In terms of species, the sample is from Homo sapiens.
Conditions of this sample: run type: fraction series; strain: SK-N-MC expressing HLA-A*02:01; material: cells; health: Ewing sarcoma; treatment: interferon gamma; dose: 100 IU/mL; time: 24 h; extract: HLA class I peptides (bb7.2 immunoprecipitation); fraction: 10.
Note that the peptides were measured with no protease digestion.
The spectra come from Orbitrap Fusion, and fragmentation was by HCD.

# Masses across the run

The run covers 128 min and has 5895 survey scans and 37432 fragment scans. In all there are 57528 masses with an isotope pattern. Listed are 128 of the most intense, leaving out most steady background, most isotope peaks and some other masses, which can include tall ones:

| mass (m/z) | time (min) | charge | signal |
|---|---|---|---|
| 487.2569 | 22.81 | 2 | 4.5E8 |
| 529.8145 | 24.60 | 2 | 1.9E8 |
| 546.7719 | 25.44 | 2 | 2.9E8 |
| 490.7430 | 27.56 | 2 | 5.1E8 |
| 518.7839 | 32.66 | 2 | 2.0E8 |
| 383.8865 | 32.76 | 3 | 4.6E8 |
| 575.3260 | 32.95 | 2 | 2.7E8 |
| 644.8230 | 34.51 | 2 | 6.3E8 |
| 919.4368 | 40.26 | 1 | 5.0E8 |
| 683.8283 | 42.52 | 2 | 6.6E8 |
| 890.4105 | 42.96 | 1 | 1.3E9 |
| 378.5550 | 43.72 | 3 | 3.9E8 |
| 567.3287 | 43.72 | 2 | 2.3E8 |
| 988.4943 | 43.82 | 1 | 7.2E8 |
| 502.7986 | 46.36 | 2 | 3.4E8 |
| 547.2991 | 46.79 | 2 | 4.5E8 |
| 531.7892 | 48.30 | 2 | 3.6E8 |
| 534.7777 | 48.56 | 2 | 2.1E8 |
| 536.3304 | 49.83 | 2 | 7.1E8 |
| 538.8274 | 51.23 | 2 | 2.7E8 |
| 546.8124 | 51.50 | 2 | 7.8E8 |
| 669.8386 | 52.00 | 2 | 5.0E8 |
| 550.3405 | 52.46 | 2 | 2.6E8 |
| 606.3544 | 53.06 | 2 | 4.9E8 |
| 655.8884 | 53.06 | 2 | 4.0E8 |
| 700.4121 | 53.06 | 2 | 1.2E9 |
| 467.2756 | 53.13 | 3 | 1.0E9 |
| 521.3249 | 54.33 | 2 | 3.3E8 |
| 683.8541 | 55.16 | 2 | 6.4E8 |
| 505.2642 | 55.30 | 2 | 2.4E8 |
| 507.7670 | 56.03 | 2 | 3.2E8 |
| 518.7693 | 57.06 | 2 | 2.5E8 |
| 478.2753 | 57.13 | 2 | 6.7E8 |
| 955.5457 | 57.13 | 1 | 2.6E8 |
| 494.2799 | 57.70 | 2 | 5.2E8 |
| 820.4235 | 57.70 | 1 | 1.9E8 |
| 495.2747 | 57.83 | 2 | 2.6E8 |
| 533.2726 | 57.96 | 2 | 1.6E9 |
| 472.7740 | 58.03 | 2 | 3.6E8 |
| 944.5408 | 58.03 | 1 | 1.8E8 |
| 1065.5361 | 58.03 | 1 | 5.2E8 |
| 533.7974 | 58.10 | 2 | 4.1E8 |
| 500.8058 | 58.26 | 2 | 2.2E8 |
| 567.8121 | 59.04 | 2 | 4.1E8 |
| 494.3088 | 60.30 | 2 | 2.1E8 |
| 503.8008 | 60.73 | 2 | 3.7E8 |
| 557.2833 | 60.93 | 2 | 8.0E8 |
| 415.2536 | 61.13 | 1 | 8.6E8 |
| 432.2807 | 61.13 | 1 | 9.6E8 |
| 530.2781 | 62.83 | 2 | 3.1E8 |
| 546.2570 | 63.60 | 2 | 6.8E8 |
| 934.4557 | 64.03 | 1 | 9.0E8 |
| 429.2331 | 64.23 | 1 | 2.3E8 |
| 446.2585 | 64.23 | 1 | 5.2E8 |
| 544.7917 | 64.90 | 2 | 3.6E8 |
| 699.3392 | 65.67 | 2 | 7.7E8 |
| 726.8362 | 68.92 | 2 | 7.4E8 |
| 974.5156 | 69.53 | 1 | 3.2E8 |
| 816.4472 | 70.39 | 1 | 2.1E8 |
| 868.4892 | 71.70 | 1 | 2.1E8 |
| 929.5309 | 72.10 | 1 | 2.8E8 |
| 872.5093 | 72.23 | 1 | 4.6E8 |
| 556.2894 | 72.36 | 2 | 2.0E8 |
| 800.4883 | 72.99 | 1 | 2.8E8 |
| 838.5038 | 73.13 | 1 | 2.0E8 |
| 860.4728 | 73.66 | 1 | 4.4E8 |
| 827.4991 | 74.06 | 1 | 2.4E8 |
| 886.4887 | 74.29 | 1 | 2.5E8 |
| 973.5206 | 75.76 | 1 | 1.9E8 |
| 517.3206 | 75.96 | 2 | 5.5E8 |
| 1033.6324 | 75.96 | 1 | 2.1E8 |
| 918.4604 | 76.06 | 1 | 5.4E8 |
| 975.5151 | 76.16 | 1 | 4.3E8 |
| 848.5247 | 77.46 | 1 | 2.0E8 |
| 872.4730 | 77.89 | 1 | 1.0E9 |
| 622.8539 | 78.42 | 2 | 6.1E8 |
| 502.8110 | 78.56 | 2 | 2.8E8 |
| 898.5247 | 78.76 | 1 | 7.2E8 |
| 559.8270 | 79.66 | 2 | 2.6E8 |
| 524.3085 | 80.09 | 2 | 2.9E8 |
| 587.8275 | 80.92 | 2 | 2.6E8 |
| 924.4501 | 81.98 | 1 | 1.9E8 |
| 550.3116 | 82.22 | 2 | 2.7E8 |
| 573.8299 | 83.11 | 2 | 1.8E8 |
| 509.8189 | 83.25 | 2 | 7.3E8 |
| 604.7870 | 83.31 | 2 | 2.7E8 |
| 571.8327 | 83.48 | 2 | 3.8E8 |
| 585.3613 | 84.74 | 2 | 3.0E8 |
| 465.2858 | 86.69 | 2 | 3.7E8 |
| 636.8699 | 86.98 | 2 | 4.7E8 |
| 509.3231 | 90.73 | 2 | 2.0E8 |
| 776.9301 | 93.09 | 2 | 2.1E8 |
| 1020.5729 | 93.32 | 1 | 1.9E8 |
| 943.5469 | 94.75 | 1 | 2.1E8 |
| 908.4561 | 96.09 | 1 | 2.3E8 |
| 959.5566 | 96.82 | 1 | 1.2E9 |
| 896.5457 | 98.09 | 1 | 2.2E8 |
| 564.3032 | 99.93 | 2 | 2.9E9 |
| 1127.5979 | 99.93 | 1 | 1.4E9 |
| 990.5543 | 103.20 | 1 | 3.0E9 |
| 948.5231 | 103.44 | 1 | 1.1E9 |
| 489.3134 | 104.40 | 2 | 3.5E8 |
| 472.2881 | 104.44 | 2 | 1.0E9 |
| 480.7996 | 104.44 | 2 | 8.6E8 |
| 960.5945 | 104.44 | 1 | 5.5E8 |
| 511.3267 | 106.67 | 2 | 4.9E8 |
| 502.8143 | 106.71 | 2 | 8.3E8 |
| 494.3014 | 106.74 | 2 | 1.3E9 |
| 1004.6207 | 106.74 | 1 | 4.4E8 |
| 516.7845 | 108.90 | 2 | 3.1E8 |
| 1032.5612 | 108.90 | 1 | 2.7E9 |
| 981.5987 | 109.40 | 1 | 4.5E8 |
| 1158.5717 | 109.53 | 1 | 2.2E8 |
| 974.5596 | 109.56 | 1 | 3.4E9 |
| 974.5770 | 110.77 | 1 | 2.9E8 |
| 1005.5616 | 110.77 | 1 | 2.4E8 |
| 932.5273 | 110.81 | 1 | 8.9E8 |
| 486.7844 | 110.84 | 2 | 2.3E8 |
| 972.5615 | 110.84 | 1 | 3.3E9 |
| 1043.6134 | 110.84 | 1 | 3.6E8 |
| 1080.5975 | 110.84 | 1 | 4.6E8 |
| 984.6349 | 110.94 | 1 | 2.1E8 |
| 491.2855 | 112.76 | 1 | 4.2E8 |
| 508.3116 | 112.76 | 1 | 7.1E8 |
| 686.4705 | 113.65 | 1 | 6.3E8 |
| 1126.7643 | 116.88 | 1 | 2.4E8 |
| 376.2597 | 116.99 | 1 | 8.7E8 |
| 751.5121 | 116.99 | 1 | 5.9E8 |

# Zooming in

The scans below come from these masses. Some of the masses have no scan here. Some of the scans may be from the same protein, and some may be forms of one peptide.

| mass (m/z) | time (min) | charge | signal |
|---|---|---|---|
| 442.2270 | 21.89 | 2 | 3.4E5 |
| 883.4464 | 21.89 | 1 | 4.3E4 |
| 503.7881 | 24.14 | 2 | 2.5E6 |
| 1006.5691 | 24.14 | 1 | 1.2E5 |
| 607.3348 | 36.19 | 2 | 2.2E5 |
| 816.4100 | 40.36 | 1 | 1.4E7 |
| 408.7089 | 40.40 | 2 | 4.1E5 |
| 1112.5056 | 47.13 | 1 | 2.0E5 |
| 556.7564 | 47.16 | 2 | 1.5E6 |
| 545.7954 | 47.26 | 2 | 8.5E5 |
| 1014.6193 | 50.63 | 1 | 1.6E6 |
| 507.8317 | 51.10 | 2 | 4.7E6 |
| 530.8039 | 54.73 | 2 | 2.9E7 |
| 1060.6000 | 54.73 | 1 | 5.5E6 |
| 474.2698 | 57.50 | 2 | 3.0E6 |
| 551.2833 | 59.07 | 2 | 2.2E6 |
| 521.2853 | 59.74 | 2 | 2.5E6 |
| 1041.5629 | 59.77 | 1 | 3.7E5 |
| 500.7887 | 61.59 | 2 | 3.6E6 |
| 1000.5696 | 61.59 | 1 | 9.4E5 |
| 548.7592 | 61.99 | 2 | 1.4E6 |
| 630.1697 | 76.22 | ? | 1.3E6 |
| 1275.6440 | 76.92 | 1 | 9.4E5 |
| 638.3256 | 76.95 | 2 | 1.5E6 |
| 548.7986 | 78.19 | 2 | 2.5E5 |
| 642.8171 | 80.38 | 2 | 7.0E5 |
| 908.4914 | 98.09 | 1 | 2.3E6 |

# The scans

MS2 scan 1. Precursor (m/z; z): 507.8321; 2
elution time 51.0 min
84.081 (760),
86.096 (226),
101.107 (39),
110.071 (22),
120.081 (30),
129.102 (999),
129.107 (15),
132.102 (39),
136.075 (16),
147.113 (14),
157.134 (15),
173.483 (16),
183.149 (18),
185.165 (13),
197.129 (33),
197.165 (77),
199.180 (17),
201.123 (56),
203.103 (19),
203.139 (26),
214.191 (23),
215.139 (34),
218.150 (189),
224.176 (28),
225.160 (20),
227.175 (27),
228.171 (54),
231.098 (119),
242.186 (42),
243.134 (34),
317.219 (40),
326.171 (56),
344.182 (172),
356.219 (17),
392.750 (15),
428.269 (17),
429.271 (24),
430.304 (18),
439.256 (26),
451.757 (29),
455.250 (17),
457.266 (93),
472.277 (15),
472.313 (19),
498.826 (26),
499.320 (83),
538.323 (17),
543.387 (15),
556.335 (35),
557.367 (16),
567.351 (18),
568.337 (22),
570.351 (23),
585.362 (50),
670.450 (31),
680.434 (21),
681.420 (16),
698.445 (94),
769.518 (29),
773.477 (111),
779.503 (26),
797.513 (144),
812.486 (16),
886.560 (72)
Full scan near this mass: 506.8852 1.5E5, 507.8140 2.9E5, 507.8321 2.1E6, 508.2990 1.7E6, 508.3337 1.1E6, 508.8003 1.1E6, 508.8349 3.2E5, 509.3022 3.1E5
What each peak is: {"imm(K-NH3)": 84.081, "imm(L/I)": 86.096, "a(1)": 101.107, "y(2)-NH3": 201.123, "a(2)": 214.191, "y(2)": 218.150, "b(2)-H2O": 224.176, "b(2)-NH3": 225.160, "b(2)": 242.186, "y(3)": 317.219, "internal LTE-H2O": 326.171, "internal LTE": 344.182, "internal ELL": 356.219, "y(4)": 430.304, "b(4)-NH3": 455.250, "internal LTEL": 457.266, "b(4)": 472.277, "parent-H2O++": 498.826, "parent-NH3++": 499.320, "y(5)": 543.387, "a(5)": 557.367, "b(5)-H2O": 567.351, "b(5)-NH3": 568.337, "b(5)": 585.362, "a(6)": 670.450, "b(6)-H2O": 680.434, "b(6)-NH3": 681.420, "b(6)": 698.445, "a(7)": 769.518, "y(7)": 773.477, "b(7)-H2O": 779.503, "b(7)": 797.513, "y(8)": 886.560}
Peptide: KLTELLVKA (high)
From: Sphingosine-1-phosphate lyase 1 (SGPL1, O95470)

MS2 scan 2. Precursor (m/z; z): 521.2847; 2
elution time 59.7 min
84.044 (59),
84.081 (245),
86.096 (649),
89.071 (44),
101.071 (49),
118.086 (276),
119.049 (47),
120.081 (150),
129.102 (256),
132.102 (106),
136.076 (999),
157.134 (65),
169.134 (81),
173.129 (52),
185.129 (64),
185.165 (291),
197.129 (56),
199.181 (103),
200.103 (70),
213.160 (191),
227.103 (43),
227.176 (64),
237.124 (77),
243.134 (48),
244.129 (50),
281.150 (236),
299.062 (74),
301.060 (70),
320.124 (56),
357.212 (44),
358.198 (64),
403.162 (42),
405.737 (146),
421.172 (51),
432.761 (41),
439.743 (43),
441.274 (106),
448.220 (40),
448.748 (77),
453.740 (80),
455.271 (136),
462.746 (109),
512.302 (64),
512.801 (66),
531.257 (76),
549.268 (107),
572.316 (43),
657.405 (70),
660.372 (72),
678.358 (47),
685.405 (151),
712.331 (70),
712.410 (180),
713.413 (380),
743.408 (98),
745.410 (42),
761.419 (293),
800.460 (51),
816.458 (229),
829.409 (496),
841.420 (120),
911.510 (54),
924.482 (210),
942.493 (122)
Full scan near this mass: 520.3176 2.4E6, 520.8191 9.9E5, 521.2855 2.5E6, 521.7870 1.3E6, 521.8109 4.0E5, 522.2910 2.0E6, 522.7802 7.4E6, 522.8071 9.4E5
What each peak is: {"imm(K-NH3)": 84.081, "imm(L/I)": 86.096, "y(1)": 118.086, "imm(F)": 120.081, "imm(Y)": 136.076, "a(2)": 185.165, "b(2)": 213.160, "internal KD": 244.129, "y(2)": 281.150, "internal DGF": 320.124, "internal LKD": 357.212, "internal DGFT": 421.172, "internal KDGF": 448.220, "b(8)-H2O++": 453.740, "b(8)++": 462.746, "b(6)": 660.372, "b(7)-H2O": 743.408, "b(7)": 761.419, "y(7)": 829.409, "b(8)": 924.482, "y(8)": 942.493}
Peptide: VLKDGFTYV (high)
From: N-alpha-acetyltransferase 60 (NAA60, Q9H7X0)

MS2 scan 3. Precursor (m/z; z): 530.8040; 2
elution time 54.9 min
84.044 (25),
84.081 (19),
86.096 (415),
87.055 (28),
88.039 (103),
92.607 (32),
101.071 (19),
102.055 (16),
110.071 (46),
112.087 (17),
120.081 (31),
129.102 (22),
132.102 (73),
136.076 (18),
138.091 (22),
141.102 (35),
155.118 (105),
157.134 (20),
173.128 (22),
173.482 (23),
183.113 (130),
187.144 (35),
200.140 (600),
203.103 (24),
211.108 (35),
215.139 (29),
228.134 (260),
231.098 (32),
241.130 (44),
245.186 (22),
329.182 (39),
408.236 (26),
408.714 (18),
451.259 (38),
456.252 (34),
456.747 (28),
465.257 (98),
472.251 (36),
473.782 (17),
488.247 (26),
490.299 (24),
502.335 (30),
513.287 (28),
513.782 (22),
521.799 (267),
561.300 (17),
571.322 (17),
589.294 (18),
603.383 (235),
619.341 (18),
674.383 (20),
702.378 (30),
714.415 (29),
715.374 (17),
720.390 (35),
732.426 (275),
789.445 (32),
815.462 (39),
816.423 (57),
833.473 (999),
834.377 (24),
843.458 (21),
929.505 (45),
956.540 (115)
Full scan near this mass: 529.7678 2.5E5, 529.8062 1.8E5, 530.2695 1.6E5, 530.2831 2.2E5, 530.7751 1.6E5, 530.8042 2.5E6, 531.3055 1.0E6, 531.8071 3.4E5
What each peak is: {"imm(E-H2O)": 84.044, "imm(L/I)": 86.096, "a(1)": 87.055, "imm(E)": 102.055, "imm(R-NH3)": 112.087, "y(1)": 132.102, "internal LT-CO": 187.144, "a(2)": 200.140, "internal TE-CO": 203.103, "b(2)-NH3": 211.108, "internal LT": 215.139, "b(2)": 228.134, "internal TE": 231.098, "y(2)": 245.186, "b(3)": 329.182, "y(7)-H2O++": 408.236, "b(7)++": 408.714, "b(8)-H2O++": 456.252, "b(8)-NH3++": 456.747, "b(8)++": 465.257, "y(8)++": 473.782, "internal TETR": 488.247, "y(4)": 502.335, "parent-H2O++": 521.799, "y(5)": 603.383, "y(6)-H2O": 714.415, "b(6)": 715.374, "y(6)": 732.426, "y(7)-H2O": 815.462, "b(7)": 816.423, "y(7)": 833.473, "b(8)": 929.505}
Peptide: NLTETRTLL (high)
From: Angiomotin-like protein 2 (AMOTL2, Q9Y2J4)

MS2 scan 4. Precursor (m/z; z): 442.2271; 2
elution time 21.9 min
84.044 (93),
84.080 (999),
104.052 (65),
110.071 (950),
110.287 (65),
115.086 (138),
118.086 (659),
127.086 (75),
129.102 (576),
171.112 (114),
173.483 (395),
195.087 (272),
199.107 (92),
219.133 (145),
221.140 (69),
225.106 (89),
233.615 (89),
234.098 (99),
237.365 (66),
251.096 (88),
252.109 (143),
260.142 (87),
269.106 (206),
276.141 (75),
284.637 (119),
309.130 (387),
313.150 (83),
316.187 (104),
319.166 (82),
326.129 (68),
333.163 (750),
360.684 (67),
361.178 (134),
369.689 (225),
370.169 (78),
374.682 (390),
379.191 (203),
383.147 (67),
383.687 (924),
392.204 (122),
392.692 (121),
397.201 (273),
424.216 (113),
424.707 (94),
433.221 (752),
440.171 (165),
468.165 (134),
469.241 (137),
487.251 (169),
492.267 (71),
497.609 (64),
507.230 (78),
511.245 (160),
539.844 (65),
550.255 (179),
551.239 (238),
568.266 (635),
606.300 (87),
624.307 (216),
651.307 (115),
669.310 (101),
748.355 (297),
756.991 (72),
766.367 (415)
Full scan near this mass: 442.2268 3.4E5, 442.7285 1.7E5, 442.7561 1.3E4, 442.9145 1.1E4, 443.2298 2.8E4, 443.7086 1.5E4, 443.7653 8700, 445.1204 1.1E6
What each peak is: {"imm(K-NH3)": 84.080, "imm(M)": 104.052, "imm(H)": 110.071, "y(1)": 118.086, "internal PT-CO": 171.112, "internal HG": 195.087, "internal PT": 199.107, "y(2)": 219.133, "internal HGG": 252.109, "b(2)": 260.142, "internal MH": 269.106, "b(6)++": 284.637, "internal HGGG": 309.130, "internal GGPT": 313.150, "y(3)": 316.187, "internal MHG": 326.129, "b(7)++": 333.163, "b(8)-H2O++": 374.682, "b(3)-H2O": 379.191, "internal MHGG": 383.147, "b(8)++": 383.687, "b(3)": 397.201, "parent-H2O++": 433.221, "y(6)-H2O": 469.241, "y(6)": 487.251, "b(5)": 511.245, "b(6)-H2O": 550.255, "b(6)-NH3": 551.239, "b(6)": 568.266, "y(7)-H2O": 606.300, "y(7)": 624.307, "b(8)-H2O": 748.355, "b(8)": 766.367}
Peptide: KMHGGGPTV (high)
From: C-1-tetrahydrofolate synthase, cytoplasmic (MTHFD1, P11586)

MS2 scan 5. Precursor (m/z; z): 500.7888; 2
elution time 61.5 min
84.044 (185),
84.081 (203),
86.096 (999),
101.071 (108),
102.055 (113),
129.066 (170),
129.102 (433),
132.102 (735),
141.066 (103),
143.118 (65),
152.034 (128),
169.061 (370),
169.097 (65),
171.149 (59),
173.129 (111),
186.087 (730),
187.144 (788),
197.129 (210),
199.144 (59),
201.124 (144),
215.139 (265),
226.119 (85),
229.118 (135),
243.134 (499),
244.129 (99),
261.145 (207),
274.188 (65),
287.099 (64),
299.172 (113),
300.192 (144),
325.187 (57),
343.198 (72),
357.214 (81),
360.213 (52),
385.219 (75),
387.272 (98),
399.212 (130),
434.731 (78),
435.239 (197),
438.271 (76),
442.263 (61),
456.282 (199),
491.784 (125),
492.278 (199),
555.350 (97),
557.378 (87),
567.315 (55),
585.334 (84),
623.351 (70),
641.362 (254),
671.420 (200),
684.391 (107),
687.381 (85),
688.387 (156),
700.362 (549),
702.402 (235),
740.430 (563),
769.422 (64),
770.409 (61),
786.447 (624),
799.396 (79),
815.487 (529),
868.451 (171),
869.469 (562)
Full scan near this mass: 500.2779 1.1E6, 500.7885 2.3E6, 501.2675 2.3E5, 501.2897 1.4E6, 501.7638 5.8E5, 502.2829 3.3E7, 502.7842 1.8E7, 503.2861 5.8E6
What each peak is: {"imm(E-H2O)": 84.044, "imm(K-NH3)": 84.081, "imm(L/I)": 86.096, "imm(Q)": 101.071, "imm(E)": 102.055, "y(1)": 132.102, "b(2)-NH3": 169.061, "internal VV-CO": 171.149, "b(2)": 186.087, "internal VV": 199.144, "internal LD-CO": 201.124, "internal LD": 229.118, "y(2)-H2O": 243.134, "internal DK": 244.129, "y(2)": 261.145, "b(3)": 299.172, "internal DKV": 343.198, "internal LDK": 357.214, "y(3)": 360.213, "b(8)++": 435.239, "internal DKVV": 442.263, "internal LDKV": 456.282, "parent-H2O++": 491.784, "parent-NH3++": 492.278, "b(6)-H2O": 623.351, "b(6)": 641.362, "y(6)-H2O": 684.391, "y(6)": 702.402, "b(7)": 740.430, "y(7)": 815.487, "b(8)": 869.469}
Peptide: GQLDKVVEL (high)
From: Apoptosis-resistant E3 ubiquitin protein ligase 1 (AREL1, O15033)

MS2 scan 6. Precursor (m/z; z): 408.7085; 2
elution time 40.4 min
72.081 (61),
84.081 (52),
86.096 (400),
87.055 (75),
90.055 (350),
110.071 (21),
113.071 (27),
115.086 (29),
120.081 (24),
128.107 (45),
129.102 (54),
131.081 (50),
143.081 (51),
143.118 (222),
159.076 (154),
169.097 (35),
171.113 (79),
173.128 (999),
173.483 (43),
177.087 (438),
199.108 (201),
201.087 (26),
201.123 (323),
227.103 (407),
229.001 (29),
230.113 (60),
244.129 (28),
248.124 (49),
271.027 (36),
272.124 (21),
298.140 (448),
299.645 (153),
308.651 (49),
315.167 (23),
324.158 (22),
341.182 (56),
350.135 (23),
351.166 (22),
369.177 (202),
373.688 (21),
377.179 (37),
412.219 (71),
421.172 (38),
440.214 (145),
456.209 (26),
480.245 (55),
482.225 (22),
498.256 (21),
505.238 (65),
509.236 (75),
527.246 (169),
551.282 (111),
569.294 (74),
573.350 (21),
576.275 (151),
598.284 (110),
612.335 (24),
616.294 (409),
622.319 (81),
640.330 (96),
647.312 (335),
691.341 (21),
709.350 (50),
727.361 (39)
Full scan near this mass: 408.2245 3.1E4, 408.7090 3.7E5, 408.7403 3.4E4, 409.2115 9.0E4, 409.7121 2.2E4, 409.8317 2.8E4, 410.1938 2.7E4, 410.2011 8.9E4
What each peak is: {"imm(L/I)": 86.096, "y(1)": 90.055, "internal AA-CO": 115.086, "internal AA": 143.081, "y(2)-H2O": 159.076, "a(2)": 173.128, "y(2)": 177.087, "internal PE-CO": 199.108, "internal EA": 201.087, "b(2)": 201.123, "internal PE": 227.103, "y(3)-H2O": 230.113, "y(3)": 248.124, "internal EAA": 272.124, "internal PEA": 298.140, "internal PEAA": 369.177, "internal PEAAA": 440.214, "b(5)-H2O": 480.245, "b(5)": 498.256, "internal PEAAAS": 527.246, "b(6)-H2O": 551.282, "b(6)": 569.294, "y(7)-H2O": 598.284, "a(7)": 612.335, "y(7)": 616.294, "b(7)-H2O": 622.319, "b(7)": 640.330, "b(8)-H2O": 709.350, "b(8)": 727.361}
Peptide: SLPEAAASA (high)
From: TRPM8 channel-associated factor 1 (TCAF1, Q9Y4C2)

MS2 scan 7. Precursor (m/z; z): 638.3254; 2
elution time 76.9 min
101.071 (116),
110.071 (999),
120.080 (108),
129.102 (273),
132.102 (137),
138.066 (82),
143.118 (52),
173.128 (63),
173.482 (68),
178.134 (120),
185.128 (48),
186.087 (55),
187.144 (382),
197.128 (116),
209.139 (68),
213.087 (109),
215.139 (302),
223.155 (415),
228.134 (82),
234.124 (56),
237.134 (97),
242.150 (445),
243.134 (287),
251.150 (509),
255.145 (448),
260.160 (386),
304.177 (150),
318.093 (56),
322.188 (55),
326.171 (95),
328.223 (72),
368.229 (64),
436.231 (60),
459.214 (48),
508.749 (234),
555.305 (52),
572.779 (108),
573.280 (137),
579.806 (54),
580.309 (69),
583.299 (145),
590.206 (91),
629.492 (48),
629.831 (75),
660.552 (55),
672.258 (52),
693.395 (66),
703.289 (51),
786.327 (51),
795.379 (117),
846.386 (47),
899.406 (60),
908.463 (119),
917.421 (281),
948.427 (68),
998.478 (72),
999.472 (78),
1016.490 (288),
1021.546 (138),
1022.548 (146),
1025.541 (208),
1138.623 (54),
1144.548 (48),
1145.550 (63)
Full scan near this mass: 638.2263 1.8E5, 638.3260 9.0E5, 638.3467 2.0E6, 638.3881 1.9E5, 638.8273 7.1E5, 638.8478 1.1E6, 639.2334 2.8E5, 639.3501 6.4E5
What each peak is: {"imm(Q)": 101.071, "y(1)": 132.102, "a(2)": 187.144, "b(2)-H2O": 197.128, "b(2)": 215.139, "y(2)-H2O": 242.150, "y(2)-NH3": 243.134, "y(2)": 260.160, "internal SDD": 318.093, "b(3)": 328.223, "b(8)": 846.386, "b(9)-H2O": 899.406, "b(9)": 917.421, "y(9)": 948.427, "b(10)-H2O": 998.478, "b(10)-NH3": 999.472, "b(10)": 1016.490, "b(11)": 1144.548, "b(11) isotope": 1145.550}
Peptide: TLISDDSNAVQL (high)
From: Phospholipase A-2-activating protein (PLAA, Q9Y263)
Looks chimeric with: HLANFPDIIHV/2 at m/z 638.35, with b(2) 251.150, y(2) 255.145, b(3) 322.188, y(3) 368.229, b(4) 436.231, b(5) 583.299, y(6) 693.395, b(7) 795.379, b(8) 908.463, b(9) 1021.546, y(9) 1025.541, y(10) 1138.623

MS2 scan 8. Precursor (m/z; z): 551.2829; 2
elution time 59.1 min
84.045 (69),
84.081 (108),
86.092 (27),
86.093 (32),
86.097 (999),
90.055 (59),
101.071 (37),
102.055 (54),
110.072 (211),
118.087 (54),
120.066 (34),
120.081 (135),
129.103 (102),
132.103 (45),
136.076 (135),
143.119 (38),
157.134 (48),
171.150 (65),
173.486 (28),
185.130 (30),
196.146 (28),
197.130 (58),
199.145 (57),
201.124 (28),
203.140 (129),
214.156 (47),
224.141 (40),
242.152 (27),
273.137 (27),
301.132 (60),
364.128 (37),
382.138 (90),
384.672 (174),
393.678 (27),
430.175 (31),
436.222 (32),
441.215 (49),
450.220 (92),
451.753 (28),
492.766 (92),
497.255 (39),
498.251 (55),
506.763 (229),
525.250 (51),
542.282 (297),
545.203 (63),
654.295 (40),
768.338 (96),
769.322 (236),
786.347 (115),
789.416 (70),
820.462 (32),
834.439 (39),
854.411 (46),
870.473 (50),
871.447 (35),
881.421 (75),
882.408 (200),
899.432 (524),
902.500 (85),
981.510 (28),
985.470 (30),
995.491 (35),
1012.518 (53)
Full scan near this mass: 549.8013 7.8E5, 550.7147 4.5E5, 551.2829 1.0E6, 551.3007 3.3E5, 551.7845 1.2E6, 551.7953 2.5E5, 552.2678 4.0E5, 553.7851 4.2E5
What each peak is: {"imm(E-H2O)": 84.045, "imm(L/I)": 86.097, "y(1)": 90.055, "a(1)": 101.071, "imm(E)": 102.055, "imm(H)": 110.072, "imm(Y)": 136.076, "y(2)-H2O": 185.130, "y(2)": 203.140, "a(2)": 214.156, "b(2)-H2O": 224.141, "b(2)": 242.152, "internal YH-CO": 273.137, "internal YH": 301.132, "internal HED-H2O": 364.128, "internal HED": 382.138, "b(6)-H2O++": 384.672, "b(6)++": 393.678, "internal YHE": 430.175, "b(7)-H2O++": 441.215, "b(7)++": 450.220, "b(8)-NH3++": 498.251, "b(8)++": 506.763, "b(4)-NH3": 525.250, "internal YHED": 545.203, "b(5)-NH3": 654.295, "b(6)-H2O": 768.338, "b(6)-NH3": 769.322, "b(6)": 786.347, "b(7)-H2O": 881.421, "b(7)-NH3": 882.408, "b(7)": 899.432, "b(8)-NH3": 995.491, "b(8)": 1012.518}
Peptide: QLYHEDLLA (fairly high)
From: Protein mono-ADP-ribosyltransferase PARP10 (PARP10, Q53GL7)

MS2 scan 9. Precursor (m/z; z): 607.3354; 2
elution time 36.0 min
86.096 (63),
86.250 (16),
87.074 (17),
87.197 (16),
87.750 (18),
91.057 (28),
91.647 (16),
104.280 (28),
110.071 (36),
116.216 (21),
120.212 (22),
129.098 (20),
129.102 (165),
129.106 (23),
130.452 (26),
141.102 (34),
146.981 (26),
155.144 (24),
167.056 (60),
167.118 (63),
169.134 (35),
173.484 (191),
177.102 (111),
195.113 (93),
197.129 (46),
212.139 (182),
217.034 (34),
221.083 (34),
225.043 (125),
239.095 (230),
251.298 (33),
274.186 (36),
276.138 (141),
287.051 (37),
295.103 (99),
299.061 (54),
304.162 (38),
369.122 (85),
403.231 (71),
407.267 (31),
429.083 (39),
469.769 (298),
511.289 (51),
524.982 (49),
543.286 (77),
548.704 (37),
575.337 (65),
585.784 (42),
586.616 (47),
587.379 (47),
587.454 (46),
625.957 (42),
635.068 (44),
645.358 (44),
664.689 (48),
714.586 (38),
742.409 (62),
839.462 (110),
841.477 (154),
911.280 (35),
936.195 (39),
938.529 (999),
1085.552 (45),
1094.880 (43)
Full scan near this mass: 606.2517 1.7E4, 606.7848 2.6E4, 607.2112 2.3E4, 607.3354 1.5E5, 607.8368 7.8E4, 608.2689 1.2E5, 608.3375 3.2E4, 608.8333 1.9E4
What each peak is: {"imm(L/I)": 86.096, "b(2)-CH4SO": 212.139, "y(2)": 274.186, "b(2)": 276.138, "y(3)": 403.231, "internal PPVL": 407.267, "y(8)++": 469.769, "y(9)-CH4SO++": 511.289, "y(9)++": 543.286, "parent-CH4SO++": 575.337, "y(5)": 645.358, "y(7)": 841.477, "y(8)": 938.529}
Peptide: KM[+15.9949]PPVLEERV (high)
From: Small ribosomal subunit protein mS22 (MRPS22, P82650)

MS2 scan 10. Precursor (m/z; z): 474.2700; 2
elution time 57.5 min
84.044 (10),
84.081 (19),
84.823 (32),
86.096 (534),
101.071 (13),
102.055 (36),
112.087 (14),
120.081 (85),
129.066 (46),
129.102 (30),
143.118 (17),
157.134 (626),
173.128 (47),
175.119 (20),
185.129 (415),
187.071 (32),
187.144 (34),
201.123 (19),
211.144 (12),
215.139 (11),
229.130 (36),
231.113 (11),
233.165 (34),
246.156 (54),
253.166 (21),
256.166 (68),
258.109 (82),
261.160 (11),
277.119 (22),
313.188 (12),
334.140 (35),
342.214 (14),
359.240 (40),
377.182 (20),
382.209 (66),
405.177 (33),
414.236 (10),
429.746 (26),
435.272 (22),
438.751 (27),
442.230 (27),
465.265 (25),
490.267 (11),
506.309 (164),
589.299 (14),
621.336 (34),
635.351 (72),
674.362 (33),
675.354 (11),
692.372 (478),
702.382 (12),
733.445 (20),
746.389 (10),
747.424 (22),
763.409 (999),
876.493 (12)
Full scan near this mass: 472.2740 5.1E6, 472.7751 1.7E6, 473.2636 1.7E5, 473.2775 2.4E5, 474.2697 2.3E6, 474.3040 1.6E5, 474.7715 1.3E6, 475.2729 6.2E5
What each peak is: {"imm(E-H2O)": 84.044, "imm(L/I)": 86.096, "internal AG-CO": 101.071, "imm(E)": 102.055, "imm(R-NH3)": 112.087, "imm(F)": 120.081, "internal AG": 129.066, "a(2)": 157.134, "b(2)": 185.129, "internal GE": 187.071, "y(2)-NH3": 229.130, "internal FI-CO": 233.165, "y(2)": 246.156, "b(3)": 256.166, "internal AGE": 258.109, "internal FI": 261.160, "internal EF": 277.119, "b(4)": 313.188, "internal GEF": 334.140, "y(3)-NH3": 342.214, "y(3)": 359.240, "y(7)++": 382.209, "internal AGEF": 405.177, "a(5)": 414.236, "b(8)++": 429.746, "y(8)++": 438.751, "b(5)": 442.230, "parent-H2O++": 465.265, "y(4)": 506.309, "b(6)": 589.299, "y(5)": 635.351, "y(6)-H2O": 674.362, "y(6)": 692.372, "b(7)": 702.382, "y(7)-NH3": 746.389, "y(7)": 763.409, "y(8)": 876.493}
Peptide: ALAGEFIRA (high)
From: Endoplasmic reticulum resident protein 29 (ERP29, P30040)

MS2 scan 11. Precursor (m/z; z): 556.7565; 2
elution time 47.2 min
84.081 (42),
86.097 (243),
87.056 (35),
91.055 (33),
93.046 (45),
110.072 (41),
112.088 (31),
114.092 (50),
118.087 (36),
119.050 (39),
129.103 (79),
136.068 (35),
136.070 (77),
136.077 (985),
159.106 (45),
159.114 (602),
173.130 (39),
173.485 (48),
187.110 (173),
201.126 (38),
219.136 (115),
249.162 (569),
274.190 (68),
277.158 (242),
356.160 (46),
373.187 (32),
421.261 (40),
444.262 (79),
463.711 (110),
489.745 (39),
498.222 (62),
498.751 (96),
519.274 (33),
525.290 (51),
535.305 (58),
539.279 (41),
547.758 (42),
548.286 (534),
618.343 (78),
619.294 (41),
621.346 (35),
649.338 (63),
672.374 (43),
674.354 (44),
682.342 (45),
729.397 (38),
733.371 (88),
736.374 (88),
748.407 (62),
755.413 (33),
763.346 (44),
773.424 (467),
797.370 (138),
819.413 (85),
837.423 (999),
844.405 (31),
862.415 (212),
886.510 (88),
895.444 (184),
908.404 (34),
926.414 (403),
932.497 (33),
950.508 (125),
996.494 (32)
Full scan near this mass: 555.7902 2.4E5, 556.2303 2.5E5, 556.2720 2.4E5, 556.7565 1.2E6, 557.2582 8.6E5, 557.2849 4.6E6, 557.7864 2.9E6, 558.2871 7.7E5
What each peak is: {"imm(N)": 87.056, "imm(R-NH3)": 112.088, "y(1)": 118.087, "a(2)": 159.114, "b(2)": 187.110, "y(2)": 274.190, "y(3)": 421.261, "y(7)++": 463.711, "b(8)++": 498.222, "y(4)": 535.305, "parent-H2O++": 547.758, "y(5)-CH4SO": 618.343, "y(5)": 682.342, "y(6)-CH4SO": 733.371, "y(6)": 797.370, "y(7)-CH4SO": 862.415, "y(7)-H2O": 908.404, "y(7)": 926.414}
Peptide: SVEDM[+15.9949]NFRV (high)
From: Formin-like protein 2 (FMNL2, Q96PY5) (or a close relative)
Looks chimeric with: YLTDRVM[+15.9949]TV/2 at m/z 557.28, with y(2) 219.136, b(2) 277.158, y(5) 621.346, b(5) 649.338, y(6) 736.374, b(6) 748.407, y(7) 837.423, b(7) 895.444, y(8) 950.508, b(8) 996.494

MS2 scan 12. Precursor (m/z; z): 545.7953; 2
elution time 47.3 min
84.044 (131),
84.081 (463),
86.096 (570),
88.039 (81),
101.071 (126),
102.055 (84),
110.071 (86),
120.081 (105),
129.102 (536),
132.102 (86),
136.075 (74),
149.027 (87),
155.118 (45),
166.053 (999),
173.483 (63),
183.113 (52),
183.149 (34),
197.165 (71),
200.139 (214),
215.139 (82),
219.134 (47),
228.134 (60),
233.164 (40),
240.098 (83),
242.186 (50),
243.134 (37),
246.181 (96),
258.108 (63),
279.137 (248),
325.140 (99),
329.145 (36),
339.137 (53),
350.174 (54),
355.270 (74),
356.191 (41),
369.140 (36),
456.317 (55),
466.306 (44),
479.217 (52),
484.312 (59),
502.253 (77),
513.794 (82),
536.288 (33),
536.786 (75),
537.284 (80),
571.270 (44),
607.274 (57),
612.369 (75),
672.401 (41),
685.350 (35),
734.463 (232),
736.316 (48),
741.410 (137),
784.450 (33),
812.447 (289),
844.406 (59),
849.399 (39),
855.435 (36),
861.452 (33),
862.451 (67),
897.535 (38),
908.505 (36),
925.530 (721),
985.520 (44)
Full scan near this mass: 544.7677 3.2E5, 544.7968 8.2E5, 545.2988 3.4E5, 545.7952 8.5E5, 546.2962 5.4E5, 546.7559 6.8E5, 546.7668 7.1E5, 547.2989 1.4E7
What each peak is: {"imm(E-H2O)": 84.044, "imm(K-NH3)": 84.081, "imm(L/I)": 86.096, "imm(Q)": 101.071, "imm(E)": 102.055, "y(1)": 166.053, "y(2)-CH4SO": 215.139, "internal EQ-H2O": 240.098, "b(2)": 242.186, "internal LE": 243.134, "internal EQ": 258.108, "y(2)": 279.137, "internal QEA": 329.145, "y(3)": 350.174, "b(3)": 355.270, "a(4)": 456.317, "b(4)-H2O": 466.306, "y(4)": 479.217, "b(4)": 484.312, "parent-CH4SO++": 513.794, "parent-H2O++": 536.786, "parent-NH3++": 537.284, "y(5)": 607.274, "b(5)": 612.369, "y(6)": 736.316, "b(6)": 741.410, "a(7)": 784.450, "b(7)": 812.447, "y(7)": 849.399, "a(8)": 897.535, "b(8)-NH3": 908.505, "b(8)": 925.530}
Peptide: KLLEQEALM[+15.9949] (high)
From: Formin-like protein 2 (FMNL2, Q96PY5)

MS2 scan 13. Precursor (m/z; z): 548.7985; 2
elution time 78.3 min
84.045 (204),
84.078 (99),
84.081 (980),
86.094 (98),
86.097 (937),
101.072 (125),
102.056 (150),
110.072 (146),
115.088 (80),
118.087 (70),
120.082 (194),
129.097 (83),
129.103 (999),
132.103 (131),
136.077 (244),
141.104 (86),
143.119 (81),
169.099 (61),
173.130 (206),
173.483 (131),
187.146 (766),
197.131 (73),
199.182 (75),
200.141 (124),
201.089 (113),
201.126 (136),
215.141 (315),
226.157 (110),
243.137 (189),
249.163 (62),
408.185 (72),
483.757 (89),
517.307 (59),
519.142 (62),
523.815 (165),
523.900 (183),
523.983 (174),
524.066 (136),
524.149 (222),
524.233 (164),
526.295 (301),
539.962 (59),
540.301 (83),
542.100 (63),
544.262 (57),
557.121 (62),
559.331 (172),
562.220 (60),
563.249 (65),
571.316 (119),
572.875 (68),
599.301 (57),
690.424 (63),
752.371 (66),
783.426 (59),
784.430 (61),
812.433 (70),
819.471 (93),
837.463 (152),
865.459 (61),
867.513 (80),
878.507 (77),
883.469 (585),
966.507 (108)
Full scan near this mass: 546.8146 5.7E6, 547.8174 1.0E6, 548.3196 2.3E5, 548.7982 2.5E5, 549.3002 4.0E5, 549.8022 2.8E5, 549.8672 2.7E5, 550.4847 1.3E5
What each peak is: no ion series assigned
Peptide: unidentified

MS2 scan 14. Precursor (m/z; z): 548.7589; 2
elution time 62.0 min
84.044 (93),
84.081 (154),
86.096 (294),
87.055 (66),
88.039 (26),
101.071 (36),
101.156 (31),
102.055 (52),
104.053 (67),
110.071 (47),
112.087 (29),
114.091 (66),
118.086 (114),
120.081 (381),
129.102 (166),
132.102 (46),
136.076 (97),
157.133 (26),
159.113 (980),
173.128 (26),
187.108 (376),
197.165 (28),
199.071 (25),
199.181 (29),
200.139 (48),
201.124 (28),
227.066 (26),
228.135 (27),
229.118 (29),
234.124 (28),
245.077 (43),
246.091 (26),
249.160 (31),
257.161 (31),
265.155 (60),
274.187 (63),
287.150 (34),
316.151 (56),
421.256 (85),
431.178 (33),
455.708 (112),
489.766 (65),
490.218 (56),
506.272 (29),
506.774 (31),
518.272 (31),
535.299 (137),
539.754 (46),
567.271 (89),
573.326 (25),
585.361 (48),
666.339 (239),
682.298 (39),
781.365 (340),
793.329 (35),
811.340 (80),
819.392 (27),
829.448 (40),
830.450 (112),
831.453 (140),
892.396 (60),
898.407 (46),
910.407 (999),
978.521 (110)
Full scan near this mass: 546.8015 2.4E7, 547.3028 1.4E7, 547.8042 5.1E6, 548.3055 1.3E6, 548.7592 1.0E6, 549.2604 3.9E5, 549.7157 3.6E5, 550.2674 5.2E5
Against scan 11, this peptide measures about 16.00 Da lighter. Shared peaks include that scan's b(2), y(1), y(2), y(3) and y(4). Shifted by that mass, divided by the ion's charge: scan 11's b(8)++ to 490.218, y(5) to 666.339, y(6) to 781.365, y(7) to 910.407, y(7)++ to 455.708.
What each peak is: {"imm(E-H2O)": 84.044, "imm(N)": 87.055, "imm(D)": 88.039, "imm(E)": 102.055, "imm(M)": 104.053, "imm(R-NH3)": 112.087, "y(1)": 118.086, "imm(F)": 120.081, "a(2)": 159.113, "b(2)": 187.108, "internal VE-CO": 201.124, "internal ED-H2O": 227.066, "internal VE": 229.118, "internal ED": 245.077, "internal MN": 246.091, "y(2)-NH3": 257.161, "y(2)": 274.187, "b(3)": 316.151, "y(3)": 421.256, "b(4)": 431.178, "y(7)++": 455.708, "b(8)++": 490.218, "y(4)-NH3": 518.272, "y(4)": 535.299, "parent-H2O++": 539.754, "y(5)": 666.339, "y(6)": 781.365, "y(7)-H2O": 892.396, "y(7)": 910.407}
Peptide: SVEDMNFRV (high)
From: Formin-like protein 2 (FMNL2, Q96PY5) (or a close relative)

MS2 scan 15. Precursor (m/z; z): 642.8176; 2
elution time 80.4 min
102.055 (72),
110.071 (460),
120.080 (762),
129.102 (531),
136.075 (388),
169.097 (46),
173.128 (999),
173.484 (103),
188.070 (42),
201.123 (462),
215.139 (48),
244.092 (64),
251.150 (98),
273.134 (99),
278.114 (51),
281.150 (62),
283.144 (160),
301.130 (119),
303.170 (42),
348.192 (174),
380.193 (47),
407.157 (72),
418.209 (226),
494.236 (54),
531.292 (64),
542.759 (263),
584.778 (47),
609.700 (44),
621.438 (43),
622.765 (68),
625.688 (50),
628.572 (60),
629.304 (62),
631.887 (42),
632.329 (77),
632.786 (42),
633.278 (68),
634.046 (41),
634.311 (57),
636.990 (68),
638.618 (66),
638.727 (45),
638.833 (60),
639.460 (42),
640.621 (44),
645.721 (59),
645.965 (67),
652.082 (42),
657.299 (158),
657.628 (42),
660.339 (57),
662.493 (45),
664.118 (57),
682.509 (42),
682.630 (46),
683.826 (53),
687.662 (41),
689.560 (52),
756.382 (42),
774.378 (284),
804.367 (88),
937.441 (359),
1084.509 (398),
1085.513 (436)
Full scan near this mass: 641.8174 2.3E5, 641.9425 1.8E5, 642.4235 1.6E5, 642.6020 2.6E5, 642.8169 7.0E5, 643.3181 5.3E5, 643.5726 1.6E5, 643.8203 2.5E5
What each peak is: {"imm(E)": 102.055, "imm(H)": 110.071, "imm(F)": 120.080, "imm(Y)": 136.075, "a(2)": 173.128, "b(2)": 201.123, "internal NE": 244.092, "internal LH": 251.150, "internal HY-CO": 273.134, "internal YN": 278.114, "y(2)": 281.150, "internal HY": 301.130, "b(3)": 348.192, "internal ELH": 380.193, "internal YNE": 407.157, "y(3)": 418.209, "b(8)-NH3++": 494.236, "y(4)": 531.292, "y(8)++": 542.759, "y(5)": 660.339, "y(6)": 774.378, "y(7)": 937.441, "y(8)": 1084.509, "y(8) isotope": 1085.513}
Peptide: SLFYNELHYV (high)
From: Formin-like protein 2 (FMNL2, Q96PY5)

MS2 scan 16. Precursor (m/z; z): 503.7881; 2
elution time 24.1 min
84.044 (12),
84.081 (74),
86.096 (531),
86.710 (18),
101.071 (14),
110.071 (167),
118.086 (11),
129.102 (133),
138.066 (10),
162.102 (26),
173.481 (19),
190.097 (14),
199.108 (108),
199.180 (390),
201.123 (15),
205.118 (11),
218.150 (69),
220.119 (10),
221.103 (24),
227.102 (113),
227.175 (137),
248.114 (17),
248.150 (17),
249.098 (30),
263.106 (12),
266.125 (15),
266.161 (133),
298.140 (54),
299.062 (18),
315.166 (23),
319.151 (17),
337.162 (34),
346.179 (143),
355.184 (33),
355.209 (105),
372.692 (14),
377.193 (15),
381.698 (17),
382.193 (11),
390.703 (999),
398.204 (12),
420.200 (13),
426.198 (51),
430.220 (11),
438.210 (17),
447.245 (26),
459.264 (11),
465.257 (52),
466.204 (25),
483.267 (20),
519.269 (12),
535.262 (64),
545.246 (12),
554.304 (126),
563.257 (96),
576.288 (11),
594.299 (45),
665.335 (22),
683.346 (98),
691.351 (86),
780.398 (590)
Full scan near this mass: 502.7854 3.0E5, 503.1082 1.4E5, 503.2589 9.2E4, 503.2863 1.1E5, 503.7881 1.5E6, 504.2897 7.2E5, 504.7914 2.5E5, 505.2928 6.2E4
What each peak is: {"imm(E-H2O)": 84.044, "imm(K-NH3)": 84.081, "imm(L/I)": 86.096, "imm(Q)": 101.071, "imm(H)": 110.071, "internal PE-CO": 199.108, "a(2)": 199.180, "y(2)-NH3": 201.123, "y(2)": 218.150, "internal PE": 227.102, "b(2)": 227.175, "internal QH": 266.125, "internal HK": 266.161, "internal PEA": 298.140, "internal AQH": 337.162, "y(3)": 355.209, "y(7)-H2O++": 381.698, "y(7)-NH3++": 382.193, "y(7)++": 390.703, "internal PEAQ": 426.198, "y(8)++": 447.245, "b(8)++": 459.264, "y(4)-H2O": 465.257, "internal EAQH": 466.204, "y(4)": 483.267, "y(5)": 554.304, "internal PEAQH": 563.257, "y(6)-H2O": 665.335, "y(6)": 683.346, "internal PEAQHK": 691.351, "y(7)": 780.398}
Peptide: LLPEAQHKA (high)
From: C-1-tetrahydrofolate synthase, cytoplasmic (MTHFD1, P11586)

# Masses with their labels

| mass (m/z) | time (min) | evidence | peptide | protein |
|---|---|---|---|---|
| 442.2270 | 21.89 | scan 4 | KMHGGGPTV | MTHFD1 |
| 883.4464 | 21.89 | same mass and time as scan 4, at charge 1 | KMHGGGPTV | MTHFD1 |
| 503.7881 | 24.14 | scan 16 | LLPEAQHKA | MTHFD1 |
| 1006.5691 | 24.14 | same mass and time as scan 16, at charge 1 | LLPEAQHKA | MTHFD1 |
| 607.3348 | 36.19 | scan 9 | KM[+15.9949]PPVLEERV | MRPS22 |
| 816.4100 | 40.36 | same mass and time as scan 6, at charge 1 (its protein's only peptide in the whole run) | SLPEAAASA | TCAF1 (rests on one peptide) |
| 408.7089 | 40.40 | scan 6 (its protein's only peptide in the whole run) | SLPEAAASA | TCAF1 (rests on one peptide) |
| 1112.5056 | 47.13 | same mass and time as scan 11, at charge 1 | SVEDM[+15.9949]NFRV | FMNL2 (or a close relative) |
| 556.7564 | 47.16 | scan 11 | SVEDM[+15.9949]NFRV | FMNL2 (or a close relative) |
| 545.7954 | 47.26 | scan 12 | KLLEQEALM[+15.9949] | FMNL2 |
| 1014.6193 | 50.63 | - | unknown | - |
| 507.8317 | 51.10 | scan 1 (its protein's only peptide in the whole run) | KLTELLVKA | SGPL1 (rests on one peptide) |
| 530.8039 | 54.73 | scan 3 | NLTETRTLL | AMOTL2 |
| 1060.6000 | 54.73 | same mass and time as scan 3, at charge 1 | NLTETRTLL | AMOTL2 |
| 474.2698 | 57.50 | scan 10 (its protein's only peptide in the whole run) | ALAGEFIRA | ERP29 (rests on one peptide) |
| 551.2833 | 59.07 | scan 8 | QLYHEDLLA | PARP10 |
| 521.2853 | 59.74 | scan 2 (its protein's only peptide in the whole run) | VLKDGFTYV | NAA60 (rests on one peptide) |
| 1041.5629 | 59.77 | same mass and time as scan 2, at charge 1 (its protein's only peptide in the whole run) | VLKDGFTYV | NAA60 (rests on one peptide) |
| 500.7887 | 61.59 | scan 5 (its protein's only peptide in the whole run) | GQLDKVVEL | AREL1 (rests on one peptide) |
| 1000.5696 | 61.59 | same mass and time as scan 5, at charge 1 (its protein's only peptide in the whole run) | GQLDKVVEL | AREL1 (rests on one peptide) |
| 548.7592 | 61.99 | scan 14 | SVEDMNFRV | FMNL2 (or a close relative) |
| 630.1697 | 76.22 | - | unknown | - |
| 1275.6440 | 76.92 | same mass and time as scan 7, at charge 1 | TLISDDSNAVQL | PLAA |
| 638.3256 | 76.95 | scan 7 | TLISDDSNAVQL | PLAA |
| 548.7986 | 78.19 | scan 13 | unknown | - |
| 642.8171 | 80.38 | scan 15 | SLFYNELHYV | FMNL2 |
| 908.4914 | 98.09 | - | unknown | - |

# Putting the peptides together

- Scans 4 and 16: 2 peptides of C-1-tetrahydrofolate synthase, cytoplasmic (MTHFD1, P11586). These scans cover residues 705-713 and 841-849 of its 935 residues.
- Scans 11, 12, 14 and 15: 3 peptides of Formin-like protein 2 (FMNL2, Q96PY5). These scans cover residues 330-338, 879-888 and 1001-1009 of its 1086 residues. 1 of the peptides could also come from a close relative.